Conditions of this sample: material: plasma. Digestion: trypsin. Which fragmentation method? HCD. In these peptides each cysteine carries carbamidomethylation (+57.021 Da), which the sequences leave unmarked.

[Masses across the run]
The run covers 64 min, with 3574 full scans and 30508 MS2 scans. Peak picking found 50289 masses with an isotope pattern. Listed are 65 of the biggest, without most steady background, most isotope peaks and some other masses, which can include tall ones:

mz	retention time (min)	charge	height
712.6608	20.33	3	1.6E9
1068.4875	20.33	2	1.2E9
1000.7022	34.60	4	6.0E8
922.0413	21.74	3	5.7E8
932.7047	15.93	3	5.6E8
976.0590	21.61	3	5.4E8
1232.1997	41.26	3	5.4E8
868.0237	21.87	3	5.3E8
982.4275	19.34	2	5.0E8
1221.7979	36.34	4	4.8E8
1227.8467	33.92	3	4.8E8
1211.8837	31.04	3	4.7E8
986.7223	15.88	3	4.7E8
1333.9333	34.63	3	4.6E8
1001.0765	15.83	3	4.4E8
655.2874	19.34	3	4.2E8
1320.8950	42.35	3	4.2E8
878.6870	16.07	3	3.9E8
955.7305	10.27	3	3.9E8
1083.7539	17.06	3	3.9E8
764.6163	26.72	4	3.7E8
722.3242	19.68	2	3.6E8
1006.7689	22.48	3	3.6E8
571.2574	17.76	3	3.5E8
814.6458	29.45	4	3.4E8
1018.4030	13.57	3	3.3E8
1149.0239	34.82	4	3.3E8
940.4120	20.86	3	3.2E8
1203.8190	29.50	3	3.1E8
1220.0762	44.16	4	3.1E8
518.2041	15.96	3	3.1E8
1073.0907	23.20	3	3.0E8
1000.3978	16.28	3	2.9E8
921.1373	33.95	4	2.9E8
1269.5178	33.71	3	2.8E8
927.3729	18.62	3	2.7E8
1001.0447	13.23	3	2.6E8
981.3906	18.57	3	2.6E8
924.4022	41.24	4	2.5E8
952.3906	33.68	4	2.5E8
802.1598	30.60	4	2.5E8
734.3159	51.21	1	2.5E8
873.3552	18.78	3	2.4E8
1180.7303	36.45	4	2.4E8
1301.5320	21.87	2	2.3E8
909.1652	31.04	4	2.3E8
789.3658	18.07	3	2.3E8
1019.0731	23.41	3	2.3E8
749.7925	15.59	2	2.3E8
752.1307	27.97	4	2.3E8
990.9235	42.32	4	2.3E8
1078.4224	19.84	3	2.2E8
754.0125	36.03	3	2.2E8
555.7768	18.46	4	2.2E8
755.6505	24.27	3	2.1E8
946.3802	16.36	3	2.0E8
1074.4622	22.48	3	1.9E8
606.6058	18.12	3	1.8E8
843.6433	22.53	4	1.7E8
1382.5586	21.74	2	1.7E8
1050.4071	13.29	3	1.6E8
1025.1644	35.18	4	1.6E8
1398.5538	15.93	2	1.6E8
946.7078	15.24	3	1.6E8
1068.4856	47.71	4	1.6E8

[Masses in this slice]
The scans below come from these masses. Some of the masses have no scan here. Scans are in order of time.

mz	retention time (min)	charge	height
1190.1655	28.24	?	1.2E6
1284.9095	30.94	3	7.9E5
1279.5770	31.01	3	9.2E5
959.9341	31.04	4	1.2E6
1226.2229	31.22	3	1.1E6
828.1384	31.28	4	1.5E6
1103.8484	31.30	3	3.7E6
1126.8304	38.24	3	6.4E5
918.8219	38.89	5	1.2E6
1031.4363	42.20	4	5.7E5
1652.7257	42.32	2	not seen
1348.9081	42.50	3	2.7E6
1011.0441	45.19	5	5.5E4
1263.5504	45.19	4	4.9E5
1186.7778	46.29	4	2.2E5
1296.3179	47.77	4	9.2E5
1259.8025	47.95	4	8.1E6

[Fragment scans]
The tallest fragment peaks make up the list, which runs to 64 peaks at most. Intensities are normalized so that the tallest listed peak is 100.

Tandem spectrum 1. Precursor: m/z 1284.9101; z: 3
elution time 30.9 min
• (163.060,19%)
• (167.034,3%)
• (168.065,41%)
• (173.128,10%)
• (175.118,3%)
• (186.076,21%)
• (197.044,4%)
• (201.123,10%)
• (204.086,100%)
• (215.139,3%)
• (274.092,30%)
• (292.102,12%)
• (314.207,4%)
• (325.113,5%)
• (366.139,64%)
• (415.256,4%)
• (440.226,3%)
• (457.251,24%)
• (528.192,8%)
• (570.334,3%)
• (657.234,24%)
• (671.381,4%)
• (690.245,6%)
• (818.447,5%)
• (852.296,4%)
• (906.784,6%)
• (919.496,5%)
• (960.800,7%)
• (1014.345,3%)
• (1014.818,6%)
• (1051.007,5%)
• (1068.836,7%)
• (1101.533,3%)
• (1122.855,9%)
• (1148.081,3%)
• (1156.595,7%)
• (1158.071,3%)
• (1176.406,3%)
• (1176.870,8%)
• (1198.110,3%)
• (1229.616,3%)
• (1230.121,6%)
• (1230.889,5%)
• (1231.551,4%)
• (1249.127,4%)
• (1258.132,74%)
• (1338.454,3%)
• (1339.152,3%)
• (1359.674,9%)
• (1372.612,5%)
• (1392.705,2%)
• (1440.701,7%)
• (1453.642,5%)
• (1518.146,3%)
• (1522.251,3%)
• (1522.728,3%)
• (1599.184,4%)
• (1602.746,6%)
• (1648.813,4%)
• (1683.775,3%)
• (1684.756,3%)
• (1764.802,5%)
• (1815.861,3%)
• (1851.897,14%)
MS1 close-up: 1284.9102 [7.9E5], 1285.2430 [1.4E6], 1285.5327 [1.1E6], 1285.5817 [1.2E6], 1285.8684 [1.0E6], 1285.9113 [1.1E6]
Suggested sequence: unidentified

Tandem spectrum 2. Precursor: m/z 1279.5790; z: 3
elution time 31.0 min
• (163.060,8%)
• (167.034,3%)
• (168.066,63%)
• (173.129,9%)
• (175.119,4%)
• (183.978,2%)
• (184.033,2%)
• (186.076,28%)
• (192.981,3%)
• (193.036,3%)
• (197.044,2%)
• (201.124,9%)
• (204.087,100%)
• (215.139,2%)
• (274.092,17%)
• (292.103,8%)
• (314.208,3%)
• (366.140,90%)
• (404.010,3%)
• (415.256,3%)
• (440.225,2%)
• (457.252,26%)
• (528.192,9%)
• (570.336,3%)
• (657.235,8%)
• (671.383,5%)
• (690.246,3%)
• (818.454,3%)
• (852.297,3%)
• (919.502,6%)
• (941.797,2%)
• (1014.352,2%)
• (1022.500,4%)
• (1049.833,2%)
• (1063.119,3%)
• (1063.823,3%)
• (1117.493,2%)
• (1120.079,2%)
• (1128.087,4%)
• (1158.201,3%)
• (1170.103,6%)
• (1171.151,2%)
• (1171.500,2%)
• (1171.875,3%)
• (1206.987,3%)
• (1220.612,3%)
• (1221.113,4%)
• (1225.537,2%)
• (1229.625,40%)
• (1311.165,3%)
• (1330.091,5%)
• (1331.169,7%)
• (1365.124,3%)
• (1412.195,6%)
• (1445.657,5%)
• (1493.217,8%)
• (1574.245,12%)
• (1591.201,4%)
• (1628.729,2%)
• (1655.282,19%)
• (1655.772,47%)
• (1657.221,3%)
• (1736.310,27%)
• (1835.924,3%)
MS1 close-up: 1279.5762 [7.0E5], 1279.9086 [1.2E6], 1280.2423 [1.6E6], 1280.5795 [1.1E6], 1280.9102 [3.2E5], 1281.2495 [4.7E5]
Suggested sequence: TVLTPATNHMGNVTFTIPANR plus an N-glycan near 1582 Da; its composition is open
Probability correct: 90%
Alternatives: nothing close
Annotation: 175.119 = y1 +R, 457.252 = y4 +PAN, 570.336 = y5 +I, 671.383 = y6 +T, 818.454 = y7 +F, 919.502 = y8 +T, 201.124 = b2 +TV, 314.208 = b3 +L, 415.256 = b4 +T, 440.225 = y4-NH3, 173.129 = a2, 168.066 = HexNAc-2H2O, 186.076 = HexNAc-H2O, 204.087 = HexNAc, 366.140 = HexHexNAc, 528.192 = Hex2HexNAc, 941.797 = Y3^3, 1049.833 = Y5^3, 1128.087 = Y0^2, 1229.625 = Y1^2, 1331.169 = Y2^2, 1412.195 = Y3^2, 1493.217 = Y4^2, 1574.245 = Y5^2, 215.139 = internal-LT

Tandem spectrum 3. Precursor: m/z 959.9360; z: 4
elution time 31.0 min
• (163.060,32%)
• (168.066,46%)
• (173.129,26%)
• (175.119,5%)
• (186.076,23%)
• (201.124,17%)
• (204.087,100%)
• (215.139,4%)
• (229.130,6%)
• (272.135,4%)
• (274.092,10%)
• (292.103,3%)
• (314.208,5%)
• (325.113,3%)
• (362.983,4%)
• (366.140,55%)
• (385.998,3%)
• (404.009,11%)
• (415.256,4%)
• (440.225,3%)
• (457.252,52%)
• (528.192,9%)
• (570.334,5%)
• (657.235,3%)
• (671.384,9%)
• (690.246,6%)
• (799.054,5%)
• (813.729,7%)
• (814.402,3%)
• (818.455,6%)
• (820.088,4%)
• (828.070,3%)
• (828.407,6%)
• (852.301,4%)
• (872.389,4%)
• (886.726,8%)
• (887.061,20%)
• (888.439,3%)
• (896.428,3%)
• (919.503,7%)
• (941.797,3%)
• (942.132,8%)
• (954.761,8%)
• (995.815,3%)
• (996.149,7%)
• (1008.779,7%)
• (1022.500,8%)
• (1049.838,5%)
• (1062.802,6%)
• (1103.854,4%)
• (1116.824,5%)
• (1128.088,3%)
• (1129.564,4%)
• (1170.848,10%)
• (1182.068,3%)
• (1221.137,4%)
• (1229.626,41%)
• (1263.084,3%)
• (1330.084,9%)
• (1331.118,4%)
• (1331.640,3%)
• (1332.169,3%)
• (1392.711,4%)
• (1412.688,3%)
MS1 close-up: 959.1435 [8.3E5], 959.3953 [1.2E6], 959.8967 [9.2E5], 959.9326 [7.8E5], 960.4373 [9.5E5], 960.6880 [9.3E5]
Suggested sequence: TVLTPATNHMGNVTFTIPANR with an N-glycan of about 1582 Da, composition not settled
Probability correct: 90%
Alternatives: nothing close
Annotation: 175.119 = y1 +R, 457.252 = y4 +PAN, 229.130 = y4^2, 570.334 = y5 +I, 671.384 = y6 +T, 818.455 = y7 +F, 919.503 = y8 +T, 201.124 = b2 +TV, 314.208 = b3 +L, 415.256 = b4 +T, 272.135 = y2-NH3, 440.225 = y4-NH3, 828.407 = y15-NH3^2, 173.129 = a2, 168.066 = HexNAc-2H2O, 186.076 = HexNAc-H2O, 204.087 = HexNAc, 366.140 = HexHexNAc, 528.192 = Hex2HexNAc, 820.088 = Y1^3, 941.797 = Y3^3, 995.815 = Y4^3, 1049.838 = Y5^3, 1128.088 = Y0^2, 1229.626 = Y1^2, 215.139 = internal-LT, 942.132 = Y3^3 iso1, 996.149 = Y4^3 iso1

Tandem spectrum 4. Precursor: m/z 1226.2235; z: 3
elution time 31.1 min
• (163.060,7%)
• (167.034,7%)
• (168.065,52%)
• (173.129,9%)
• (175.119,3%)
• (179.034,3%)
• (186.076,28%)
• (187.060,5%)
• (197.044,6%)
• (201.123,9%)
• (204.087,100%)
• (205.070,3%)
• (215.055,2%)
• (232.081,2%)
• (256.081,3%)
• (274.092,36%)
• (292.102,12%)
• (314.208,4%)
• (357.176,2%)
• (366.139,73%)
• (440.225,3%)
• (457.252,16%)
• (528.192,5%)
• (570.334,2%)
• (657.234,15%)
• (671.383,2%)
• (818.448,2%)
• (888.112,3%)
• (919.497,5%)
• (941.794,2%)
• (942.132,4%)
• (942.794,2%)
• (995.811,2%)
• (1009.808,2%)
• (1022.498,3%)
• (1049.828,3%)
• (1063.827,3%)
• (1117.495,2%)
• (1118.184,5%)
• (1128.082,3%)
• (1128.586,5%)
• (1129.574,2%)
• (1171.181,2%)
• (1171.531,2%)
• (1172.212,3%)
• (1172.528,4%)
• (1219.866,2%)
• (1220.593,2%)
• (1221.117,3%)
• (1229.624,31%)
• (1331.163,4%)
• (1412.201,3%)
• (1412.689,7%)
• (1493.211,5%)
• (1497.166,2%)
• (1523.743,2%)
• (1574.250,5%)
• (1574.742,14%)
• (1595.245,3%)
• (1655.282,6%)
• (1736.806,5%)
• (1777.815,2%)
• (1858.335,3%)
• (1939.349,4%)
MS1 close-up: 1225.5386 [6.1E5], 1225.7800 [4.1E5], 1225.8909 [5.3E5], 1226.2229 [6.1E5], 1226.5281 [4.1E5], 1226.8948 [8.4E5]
Suggested sequence: unassigned

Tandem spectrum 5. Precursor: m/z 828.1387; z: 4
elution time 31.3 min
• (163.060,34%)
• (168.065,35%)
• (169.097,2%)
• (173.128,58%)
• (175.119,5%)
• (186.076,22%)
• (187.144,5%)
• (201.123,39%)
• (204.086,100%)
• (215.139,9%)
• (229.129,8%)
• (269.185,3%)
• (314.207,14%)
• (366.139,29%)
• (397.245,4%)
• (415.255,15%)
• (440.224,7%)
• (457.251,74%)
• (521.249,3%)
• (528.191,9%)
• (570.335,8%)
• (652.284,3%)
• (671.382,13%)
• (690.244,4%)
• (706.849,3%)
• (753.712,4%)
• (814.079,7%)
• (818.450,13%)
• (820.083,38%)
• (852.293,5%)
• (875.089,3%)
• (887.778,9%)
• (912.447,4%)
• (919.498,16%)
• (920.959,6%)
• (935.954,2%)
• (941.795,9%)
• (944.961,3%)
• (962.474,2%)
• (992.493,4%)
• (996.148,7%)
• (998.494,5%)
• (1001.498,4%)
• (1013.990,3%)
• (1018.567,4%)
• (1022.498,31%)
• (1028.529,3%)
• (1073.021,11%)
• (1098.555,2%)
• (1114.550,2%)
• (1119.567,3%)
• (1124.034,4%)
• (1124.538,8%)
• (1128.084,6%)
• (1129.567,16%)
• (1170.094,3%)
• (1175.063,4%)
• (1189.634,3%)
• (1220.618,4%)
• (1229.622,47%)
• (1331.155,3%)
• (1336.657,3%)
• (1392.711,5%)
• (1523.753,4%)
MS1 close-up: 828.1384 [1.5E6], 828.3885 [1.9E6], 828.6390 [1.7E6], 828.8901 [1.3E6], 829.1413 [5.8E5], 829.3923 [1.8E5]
Suggested sequence: TVLTPATNHMGN(HexNAc2Hex4)VTFTIPANR
Probability correct: 90%
Alternatives: nothing close
Annotation: 175.119 = y1 +R, 457.251 = y4 +PAN, 229.129 = y4^2, 570.335 = y5 +I, 671.382 = y6 +T, 818.450 = y7 +F, 919.498 = y8 +T, 1018.567 = y9 +V, 1189.634 = y11 +GN, 920.959 = y17^2, 201.123 = b2 +TV, 314.207 = b3 +L, 415.255 = b4 +T, 1336.657 = b13, 440.224 = y4-NH3, 912.447 = y17-NH3^2, 962.474 = y18-H2O^2, 397.245 = b4-H2O, 173.128 = a2, 168.065 = HexNAc-2H2O, 186.076 = HexNAc-H2O, 204.086 = HexNAc, 366.139 = HexHexNAc, 528.191 = Hex2HexNAc, 820.083 = Y1^3, 887.778 = Y2^3, 941.795 = Y3^3, 1128.084 = Y0^2, 1229.622 = Y1^2, 1331.155 = Y2^2, 169.097 = internal-PA, 187.144 = internal-LT-CO, 215.139 = internal-LT, 521.249 = internal-PATNH, 652.284 = internal-PATNHM

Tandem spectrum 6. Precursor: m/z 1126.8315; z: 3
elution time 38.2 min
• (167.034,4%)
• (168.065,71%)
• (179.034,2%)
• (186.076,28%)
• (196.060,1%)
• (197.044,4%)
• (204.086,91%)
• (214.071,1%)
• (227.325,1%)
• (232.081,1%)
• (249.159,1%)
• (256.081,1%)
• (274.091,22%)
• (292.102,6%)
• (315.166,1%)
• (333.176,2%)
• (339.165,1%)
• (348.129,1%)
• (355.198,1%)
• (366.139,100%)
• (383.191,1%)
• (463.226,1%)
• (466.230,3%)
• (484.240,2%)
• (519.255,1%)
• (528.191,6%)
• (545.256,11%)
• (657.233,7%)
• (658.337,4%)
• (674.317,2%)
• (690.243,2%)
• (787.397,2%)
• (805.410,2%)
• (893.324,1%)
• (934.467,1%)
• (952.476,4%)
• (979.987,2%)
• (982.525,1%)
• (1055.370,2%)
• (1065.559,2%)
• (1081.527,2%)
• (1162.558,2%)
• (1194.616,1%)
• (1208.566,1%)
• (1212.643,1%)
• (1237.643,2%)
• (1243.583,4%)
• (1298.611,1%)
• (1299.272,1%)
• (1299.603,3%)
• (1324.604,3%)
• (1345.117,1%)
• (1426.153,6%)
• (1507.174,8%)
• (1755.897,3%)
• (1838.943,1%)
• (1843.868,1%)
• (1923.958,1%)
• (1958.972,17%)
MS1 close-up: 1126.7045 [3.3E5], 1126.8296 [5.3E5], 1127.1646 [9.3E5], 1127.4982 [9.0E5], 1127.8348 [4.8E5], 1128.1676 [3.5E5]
Suggested sequence: YLGNATAIFFLPDEGK, glycosylated (about 1623 Da of glycan, composition uncertain)
Probability correct: 90%
Alternatives: nothing close
Annotation: 333.176 = y3 +EGK, 545.256 = y5 +PD, 658.337 = y6 +L, 805.410 = y7 +F, 952.476 = y8 +F, 1065.559 = y9 +I, 1237.643 = y11 +TA, 519.255 = b5, 315.166 = y3-H2O, 674.317 = b7-NH3, 787.397 = b8-NH3, 934.467 = b9-NH3, 1081.527 = b10-NH3, 1194.616 = b11-NH3, 249.159 = a2, 168.065 = HexNAc-2H2O, 186.076 = HexNAc-H2O, 204.086 = HexNAc, 366.139 = HexHexNAc, 528.191 = Hex2HexNAc, 979.987 = Y1^2, 1162.558 = Y3^2, 1243.583 = Y4^2, 1324.604 = Y5^2, 1755.897 = Y0, 1958.972 = Y1

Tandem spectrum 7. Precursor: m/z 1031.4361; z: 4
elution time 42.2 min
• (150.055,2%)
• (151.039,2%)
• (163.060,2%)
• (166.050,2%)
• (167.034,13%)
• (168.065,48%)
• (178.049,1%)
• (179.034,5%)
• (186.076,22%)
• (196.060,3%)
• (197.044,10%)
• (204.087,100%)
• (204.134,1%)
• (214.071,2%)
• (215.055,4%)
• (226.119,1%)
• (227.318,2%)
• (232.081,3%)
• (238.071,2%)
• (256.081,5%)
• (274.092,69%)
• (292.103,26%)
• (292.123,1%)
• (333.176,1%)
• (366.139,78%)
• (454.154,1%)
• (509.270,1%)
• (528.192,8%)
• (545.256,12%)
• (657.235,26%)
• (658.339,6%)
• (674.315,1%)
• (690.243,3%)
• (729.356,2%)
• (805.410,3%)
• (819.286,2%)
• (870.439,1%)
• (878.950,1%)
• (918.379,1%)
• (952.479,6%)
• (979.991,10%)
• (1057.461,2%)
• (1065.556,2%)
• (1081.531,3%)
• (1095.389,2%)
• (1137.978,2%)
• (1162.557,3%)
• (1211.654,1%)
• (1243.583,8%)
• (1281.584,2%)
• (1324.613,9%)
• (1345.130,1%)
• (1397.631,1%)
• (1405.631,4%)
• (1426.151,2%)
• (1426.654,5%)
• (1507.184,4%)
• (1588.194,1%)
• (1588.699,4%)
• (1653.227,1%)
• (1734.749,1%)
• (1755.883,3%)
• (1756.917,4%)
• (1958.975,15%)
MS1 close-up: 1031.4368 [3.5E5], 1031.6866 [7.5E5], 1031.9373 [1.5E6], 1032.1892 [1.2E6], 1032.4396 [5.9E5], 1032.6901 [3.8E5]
Suggested sequence: YLGN(HexNAc4Hex6NeuAc2)ATAIFFLPDEGK
Probability correct: 90%
Alternatives: nothing close
Annotation: 204.134 = y2 +GK, 333.176 = y3 +E, 545.256 = y5 +PD, 658.339 = y6 +L, 805.410 = y7 +F, 952.479 = y8 +F, 1065.556 = y9 +I, 1211.654 = b11, 674.315 = b7-NH3, 1081.531 = b10-NH3, 168.065 = HexNAc-2H2O, 186.076 = HexNAc-H2O, 204.087 = HexNAc, 274.092 = NeuAc-H2O, 292.103 = NeuAc, 366.139 = HexHexNAc, 528.192 = Hex2HexNAc, 657.235 = HexHexNAcNeuAc, 979.991 = Y1^2, 1162.557 = Y3^2, 1243.583 = Y4^2, 1324.613 = Y5^2, 1755.883 = Y0, 1958.975 = Y1

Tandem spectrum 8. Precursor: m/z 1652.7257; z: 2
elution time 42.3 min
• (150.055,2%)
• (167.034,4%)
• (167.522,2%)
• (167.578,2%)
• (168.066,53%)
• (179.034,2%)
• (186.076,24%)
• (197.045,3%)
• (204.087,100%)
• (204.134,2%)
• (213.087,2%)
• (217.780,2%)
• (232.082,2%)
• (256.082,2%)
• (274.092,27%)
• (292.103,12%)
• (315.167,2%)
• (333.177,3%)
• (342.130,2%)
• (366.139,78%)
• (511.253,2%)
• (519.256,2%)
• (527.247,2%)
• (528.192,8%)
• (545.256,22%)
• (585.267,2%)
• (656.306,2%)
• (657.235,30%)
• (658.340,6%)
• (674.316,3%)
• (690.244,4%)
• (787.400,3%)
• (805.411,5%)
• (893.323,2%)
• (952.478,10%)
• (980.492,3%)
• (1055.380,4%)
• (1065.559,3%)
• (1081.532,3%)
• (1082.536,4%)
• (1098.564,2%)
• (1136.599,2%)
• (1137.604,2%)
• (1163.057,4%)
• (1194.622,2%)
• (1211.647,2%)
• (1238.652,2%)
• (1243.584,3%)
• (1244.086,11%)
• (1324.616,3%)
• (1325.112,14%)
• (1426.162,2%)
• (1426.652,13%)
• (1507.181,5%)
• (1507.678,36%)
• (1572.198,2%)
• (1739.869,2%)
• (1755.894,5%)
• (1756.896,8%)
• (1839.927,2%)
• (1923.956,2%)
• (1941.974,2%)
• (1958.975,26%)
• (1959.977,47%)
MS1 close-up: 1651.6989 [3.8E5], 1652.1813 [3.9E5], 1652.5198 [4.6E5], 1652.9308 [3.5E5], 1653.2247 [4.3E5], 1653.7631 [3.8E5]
Suggested sequence: YLGN(HexNAc3Hex4NeuAc1)ATAIFFLPDEGK
Probability correct: 90%
Alternatives: nothing close
Annotation: 204.134 = y2 +GK, 333.177 = y3 +E, 545.256 = y5 +PD, 658.340 = y6 +L, 805.411 = y7 +F, 952.478 = y8 +F, 1065.559 = y9 +I, 1136.599 = y10 +A, 519.256 = b5, 1098.564 = b10, 1211.647 = b11 +L, 315.167 = y3-H2O, 527.247 = y5-H2O, 674.316 = b7-NH3, 787.400 = b8-NH3, 1081.532 = b10-NH3, 1194.622 = b11-NH3, 168.066 = HexNAc-2H2O, 186.076 = HexNAc-H2O, 204.087 = HexNAc, 274.092 = NeuAc-H2O, 292.103 = NeuAc, 366.139 = HexHexNAc, 528.192 = Hex2HexNAc, 657.235 = HexHexNAcNeuAc, 1243.584 = Y4^2, 1324.616 = Y5^2, 1755.894 = Y0, 1958.975 = Y1, 213.087 = internal-PD, 342.130 = internal-PDE, 1082.536 = b10-NH3 iso1, 1137.604 = y10 iso1, 1756.896 = Y0 iso1, 1959.977 = Y1 iso1

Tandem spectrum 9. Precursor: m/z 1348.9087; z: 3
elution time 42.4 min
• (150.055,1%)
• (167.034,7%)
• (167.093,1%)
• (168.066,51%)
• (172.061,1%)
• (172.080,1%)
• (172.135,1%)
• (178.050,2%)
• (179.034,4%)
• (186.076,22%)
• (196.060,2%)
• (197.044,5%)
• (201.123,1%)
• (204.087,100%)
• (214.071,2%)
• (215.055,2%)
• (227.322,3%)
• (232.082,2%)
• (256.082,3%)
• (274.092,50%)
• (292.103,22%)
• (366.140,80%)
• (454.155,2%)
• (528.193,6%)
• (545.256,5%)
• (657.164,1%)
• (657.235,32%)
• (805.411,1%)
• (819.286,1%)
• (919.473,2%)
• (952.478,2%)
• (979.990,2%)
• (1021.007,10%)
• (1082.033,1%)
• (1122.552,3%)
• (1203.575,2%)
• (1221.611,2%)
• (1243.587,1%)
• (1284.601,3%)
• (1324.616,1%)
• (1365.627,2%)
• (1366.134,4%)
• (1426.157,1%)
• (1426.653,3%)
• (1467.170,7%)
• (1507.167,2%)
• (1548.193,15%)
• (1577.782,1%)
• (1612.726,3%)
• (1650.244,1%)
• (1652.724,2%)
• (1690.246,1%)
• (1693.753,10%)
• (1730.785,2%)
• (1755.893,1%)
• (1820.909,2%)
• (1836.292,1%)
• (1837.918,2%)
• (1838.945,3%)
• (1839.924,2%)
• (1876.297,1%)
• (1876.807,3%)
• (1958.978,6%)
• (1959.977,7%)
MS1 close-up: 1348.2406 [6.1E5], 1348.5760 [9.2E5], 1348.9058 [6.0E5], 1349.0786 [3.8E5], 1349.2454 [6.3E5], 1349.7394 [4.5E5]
Suggested sequence: YLGNATAIFFLPDEGK with an N-glycan of about 2288 Da, composition not settled, taking the precursor as the M+1 isotope peak
Probability correct: 90%
Alternatives: nothing close
Annotation: 167.093 = y3^2 +EGK, 545.256 = y5 +PD, 805.411 = y7 +FL, 952.478 = y8 +F, 168.066 = HexNAc-2H2O, 186.076 = HexNAc-H2O, 204.087 = HexNAc, 274.092 = NeuAc-H2O, 292.103 = NeuAc, 366.140 = HexHexNAc, 528.193 = Hex2HexNAc, 657.235 = HexHexNAcNeuAc, 979.990 = Y1^2, 1243.587 = Y4^2, 1324.616 = Y5^2, 1755.893 = Y0, 1958.978 = Y1, 1959.977 = Y1 iso1

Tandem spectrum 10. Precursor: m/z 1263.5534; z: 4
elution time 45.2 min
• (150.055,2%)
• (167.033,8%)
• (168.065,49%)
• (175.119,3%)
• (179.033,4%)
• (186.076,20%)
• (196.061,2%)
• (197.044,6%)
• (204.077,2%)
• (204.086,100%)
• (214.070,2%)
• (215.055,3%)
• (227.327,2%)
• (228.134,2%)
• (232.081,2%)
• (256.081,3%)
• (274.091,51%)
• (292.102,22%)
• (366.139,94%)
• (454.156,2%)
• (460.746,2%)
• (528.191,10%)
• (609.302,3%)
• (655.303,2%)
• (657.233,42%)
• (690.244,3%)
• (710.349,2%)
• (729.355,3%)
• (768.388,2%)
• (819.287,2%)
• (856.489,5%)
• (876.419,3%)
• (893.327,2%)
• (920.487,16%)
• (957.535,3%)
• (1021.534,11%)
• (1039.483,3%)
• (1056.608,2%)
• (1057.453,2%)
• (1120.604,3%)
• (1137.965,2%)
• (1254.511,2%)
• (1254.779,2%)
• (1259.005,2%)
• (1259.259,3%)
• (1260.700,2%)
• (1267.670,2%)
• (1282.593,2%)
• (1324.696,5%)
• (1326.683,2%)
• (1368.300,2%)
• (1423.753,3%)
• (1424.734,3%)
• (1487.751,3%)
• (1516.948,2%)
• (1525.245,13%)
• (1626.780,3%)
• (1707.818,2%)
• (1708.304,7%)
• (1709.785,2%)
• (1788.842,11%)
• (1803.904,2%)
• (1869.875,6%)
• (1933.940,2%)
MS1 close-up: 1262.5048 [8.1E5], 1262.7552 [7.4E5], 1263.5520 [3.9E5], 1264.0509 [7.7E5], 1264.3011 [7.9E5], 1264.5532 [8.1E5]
Suggested sequence: AN(HexNAc4Hex5NeuAc2)LSSQALQMSLDYGFVTPLTSM(ox)SIR
Probability correct: 90%
Alternatives: nothing close
Annotation: 175.119 = y1 +R, 609.302 = y5, 710.349 = y6 +T, 920.487 = y8 +PL, 460.746 = y8^2, 1021.534 = y9 +T, 1120.604 = y10 +V, 1267.670 = y11 +F, 1324.696 = y12 +G, 1487.751 = y13 +Y, 1933.940 = y17, 856.489 = y8-CH4SO, 957.535 = y9-CH4SO, 1056.608 = y10-CH4SO, 1260.700 = y12-CH4SO, 1423.753 = y13-CH4SO, 655.303 = b7-NH3, 768.388 = b8-NH3, 1709.785 = b16-NH3, 168.065 = HexNAc-2H2O, 186.076 = HexNAc-H2O, 204.086 = HexNAc, 274.091 = NeuAc-H2O, 292.102 = NeuAc, 366.139 = HexHexNAc, 528.191 = Hex2HexNAc, 657.233 = HexHexNAcNeuAc, 1525.245 = Y1^2, 1626.780 = Y2^2, 1707.818 = Y3^2, 1788.842 = Y4^2, 1869.875 = Y5^2, 228.134 = internal-NL

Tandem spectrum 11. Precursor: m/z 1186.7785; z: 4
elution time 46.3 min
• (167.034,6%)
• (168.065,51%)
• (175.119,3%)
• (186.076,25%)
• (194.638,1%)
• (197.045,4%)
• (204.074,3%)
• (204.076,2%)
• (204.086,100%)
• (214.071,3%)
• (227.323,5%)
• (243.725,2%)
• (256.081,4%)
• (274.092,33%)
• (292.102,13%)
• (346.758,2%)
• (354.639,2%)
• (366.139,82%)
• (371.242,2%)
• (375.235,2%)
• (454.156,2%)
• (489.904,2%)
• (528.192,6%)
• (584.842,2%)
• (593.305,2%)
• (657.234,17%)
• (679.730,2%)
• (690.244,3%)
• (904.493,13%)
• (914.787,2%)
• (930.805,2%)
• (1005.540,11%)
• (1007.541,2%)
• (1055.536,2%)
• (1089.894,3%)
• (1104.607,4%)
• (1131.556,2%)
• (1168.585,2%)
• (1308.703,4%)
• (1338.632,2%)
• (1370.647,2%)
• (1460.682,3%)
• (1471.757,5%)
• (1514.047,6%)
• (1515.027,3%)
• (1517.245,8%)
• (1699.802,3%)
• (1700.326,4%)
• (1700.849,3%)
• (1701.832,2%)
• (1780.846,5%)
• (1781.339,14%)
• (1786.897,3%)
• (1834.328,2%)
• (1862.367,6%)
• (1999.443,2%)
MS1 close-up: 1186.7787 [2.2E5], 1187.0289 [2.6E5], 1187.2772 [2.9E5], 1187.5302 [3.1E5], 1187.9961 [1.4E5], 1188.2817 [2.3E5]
Suggested sequence: AN(HexNAc4Hex5NeuAc1)LSSQALQMSLDYGFVTPLTSMSIR
Probability correct: 90%
Alternatives: nothing close
Annotation: 175.119 = y1 +R, 375.235 = y3 +SI, 593.305 = y5 +SM, 904.493 = y8 +PLT, 1005.540 = y9 +T, 1104.607 = y10 +V, 1308.703 = y12 +GF, 1471.757 = y13 +Y, 1786.897 = y16 +SLD, 1131.556 = b11, 168.065 = HexNAc-2H2O, 186.076 = HexNAc-H2O, 204.086 = HexNAc, 274.092 = NeuAc-H2O, 292.102 = NeuAc, 366.139 = HexHexNAc, 528.192 = Hex2HexNAc, 657.234 = HexHexNAcNeuAc, 1517.245 = Y1^2, 1699.802 = Y3^2, 1780.846 = Y4^2, 1781.339 = Y4^2 iso1

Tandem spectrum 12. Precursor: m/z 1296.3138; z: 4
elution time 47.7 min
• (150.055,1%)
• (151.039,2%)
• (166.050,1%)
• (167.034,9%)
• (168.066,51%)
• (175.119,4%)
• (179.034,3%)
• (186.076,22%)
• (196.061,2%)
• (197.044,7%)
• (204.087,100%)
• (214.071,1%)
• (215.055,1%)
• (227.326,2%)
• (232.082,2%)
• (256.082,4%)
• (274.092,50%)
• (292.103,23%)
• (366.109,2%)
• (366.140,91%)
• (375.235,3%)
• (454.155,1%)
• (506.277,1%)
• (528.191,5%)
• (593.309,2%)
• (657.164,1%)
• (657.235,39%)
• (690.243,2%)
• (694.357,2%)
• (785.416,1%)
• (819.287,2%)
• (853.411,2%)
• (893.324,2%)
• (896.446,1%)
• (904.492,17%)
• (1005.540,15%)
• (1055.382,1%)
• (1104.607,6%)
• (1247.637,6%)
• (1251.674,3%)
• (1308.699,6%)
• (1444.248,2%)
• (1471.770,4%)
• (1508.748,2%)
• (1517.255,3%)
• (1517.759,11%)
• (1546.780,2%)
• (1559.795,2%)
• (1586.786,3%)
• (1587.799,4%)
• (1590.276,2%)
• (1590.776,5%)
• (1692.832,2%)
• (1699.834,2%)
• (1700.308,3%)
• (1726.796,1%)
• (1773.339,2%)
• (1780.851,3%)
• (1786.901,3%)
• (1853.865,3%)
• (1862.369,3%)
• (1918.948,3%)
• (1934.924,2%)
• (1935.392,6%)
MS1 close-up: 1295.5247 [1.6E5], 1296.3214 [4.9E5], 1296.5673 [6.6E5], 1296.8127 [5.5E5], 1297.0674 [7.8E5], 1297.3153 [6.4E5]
Suggested sequence: AN(HexNAc4Hex5Fuc1NeuAc2)LSSQALQMSLDYGFVTPLTSMSIR picked at isotope +1
Probability correct: 90%
Alternatives: nothing close
Annotation: 175.119 = y1 +R, 375.235 = y3 +SI, 506.277 = y4 +M, 593.309 = y5 +S, 694.357 = y6 +T, 904.492 = y8 +PL, 1005.540 = y9 +T, 1104.607 = y10 +V, 1251.674 = y11 +F, 1308.699 = y12 +G, 1471.770 = y13 +Y, 1586.786 = y14 +D, 1786.901 = y16 +SL, 785.416 = b8, 1726.796 = b16, 896.446 = b9-NH3, 168.066 = HexNAc-2H2O, 186.076 = HexNAc-H2O, 204.087 = HexNAc, 274.092 = NeuAc-H2O, 292.103 = NeuAc, 366.140 = HexHexNAc, 528.191 = Hex2HexNAc, 657.235 = HexHexNAcNeuAc, 1517.255 = Y1^2, 1590.276 = Y1+Fuc^2, 1699.834 = Y3^2, 1780.851 = Y4^2, 1517.759 = Y1^2 iso1, 1587.799 = y14 iso1, 1590.776 = Y1+Fuc^2 iso1

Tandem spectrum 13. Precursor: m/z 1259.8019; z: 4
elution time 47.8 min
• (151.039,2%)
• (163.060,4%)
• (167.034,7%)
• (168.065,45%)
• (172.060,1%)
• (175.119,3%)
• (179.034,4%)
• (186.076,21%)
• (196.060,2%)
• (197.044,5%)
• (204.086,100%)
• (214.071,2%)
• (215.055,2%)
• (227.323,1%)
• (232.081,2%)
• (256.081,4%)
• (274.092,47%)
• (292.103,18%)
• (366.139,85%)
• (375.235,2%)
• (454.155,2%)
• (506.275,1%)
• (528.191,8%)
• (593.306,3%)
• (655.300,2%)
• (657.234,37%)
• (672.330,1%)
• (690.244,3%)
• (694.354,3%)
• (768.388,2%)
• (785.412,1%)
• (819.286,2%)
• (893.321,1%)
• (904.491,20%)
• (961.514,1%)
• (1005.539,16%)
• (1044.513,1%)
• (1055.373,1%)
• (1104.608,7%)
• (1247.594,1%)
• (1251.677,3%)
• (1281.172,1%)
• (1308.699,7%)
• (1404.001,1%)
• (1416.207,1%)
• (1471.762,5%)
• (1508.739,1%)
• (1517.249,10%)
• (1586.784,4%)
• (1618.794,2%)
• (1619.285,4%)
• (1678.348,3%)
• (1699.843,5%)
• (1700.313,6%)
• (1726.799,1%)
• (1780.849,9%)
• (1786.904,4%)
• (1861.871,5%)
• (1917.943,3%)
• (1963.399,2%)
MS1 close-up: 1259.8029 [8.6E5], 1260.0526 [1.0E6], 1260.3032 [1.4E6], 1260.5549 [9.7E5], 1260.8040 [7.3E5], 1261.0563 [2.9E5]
Suggested sequence: AN(HexNAc4Hex5NeuAc2)LSSQALQMSLDYGFVTPLTSMSIR picked at isotope +1
Probability correct: 90%
Alternatives: nothing close
Annotation: 175.119 = y1 +R, 375.235 = y3 +SI, 506.275 = y4 +M, 593.306 = y5 +S, 694.354 = y6 +T, 904.491 = y8 +PL, 1005.539 = y9 +T, 1104.608 = y10 +V, 1251.677 = y11 +F, 1308.699 = y12 +G, 1471.762 = y13 +Y, 1586.784 = y14 +D, 1786.904 = y16 +SL, 1917.943 = y17 +M, 672.330 = b7, 785.412 = b8 +L, 1044.513 = b10 +QM, 1726.799 = b16, 655.300 = b7-NH3, 768.388 = b8-NH3, 168.065 = HexNAc-2H2O, 186.076 = HexNAc-H2O, 204.086 = HexNAc, 274.092 = NeuAc-H2O, 292.103 = NeuAc, 366.139 = HexHexNAc, 528.191 = Hex2HexNAc, 657.234 = HexHexNAcNeuAc, 1517.249 = Y1^2, 1618.794 = Y2^2, 1780.849 = Y4^2, 1861.871 = Y5^2, 1619.285 = Y2^2 iso1

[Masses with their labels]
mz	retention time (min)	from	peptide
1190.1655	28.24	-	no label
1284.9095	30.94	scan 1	no label
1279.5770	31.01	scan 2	TVLTPATNHMGNVTFTIPANR plus an N-glycan near 1582 Da; its composition is open
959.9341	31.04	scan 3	TVLTPATNHMGNVTFTIPANR plus an N-glycan near 1582 Da; its composition is open
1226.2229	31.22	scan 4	no label
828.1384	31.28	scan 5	TVLTPATNHMGN(HexNAc2Hex4)VTFTIPANR
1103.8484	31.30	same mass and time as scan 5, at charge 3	TVLTPATNHMGN(HexNAc2Hex4)VTFTIPANR
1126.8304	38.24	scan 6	YLGNATAIFFLPDEGK plus an N-glycan near 1623 Da; its composition is open
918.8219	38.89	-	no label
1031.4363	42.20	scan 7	YLGN(HexNAc4Hex6NeuAc2)ATAIFFLPDEGK
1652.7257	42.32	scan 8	YLGN(HexNAc3Hex4NeuAc1)ATAIFFLPDEGK
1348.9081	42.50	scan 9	YLGNATAIFFLPDEGK with an N-glycan of about 2288 Da, composition not settled, taking the precursor as the M+1 isotope peak
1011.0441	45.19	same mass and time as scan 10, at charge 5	AN(HexNAc4Hex5NeuAc2)LSSQALQMSLDYGFVTPLTSM(ox)SIR
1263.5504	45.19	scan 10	AN(HexNAc4Hex5NeuAc2)LSSQALQMSLDYGFVTPLTSM(ox)SIR
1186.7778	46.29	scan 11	AN(HexNAc4Hex5NeuAc1)LSSQALQMSLDYGFVTPLTSMSIR
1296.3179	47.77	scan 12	AN(HexNAc4Hex5Fuc1NeuAc2)LSSQALQMSLDYGFVTPLTSMSIR picked at isotope +1
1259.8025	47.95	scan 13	AN(HexNAc4Hex5NeuAc2)LSSQALQMSLDYGFVTPLTSMSIR picked at isotope +1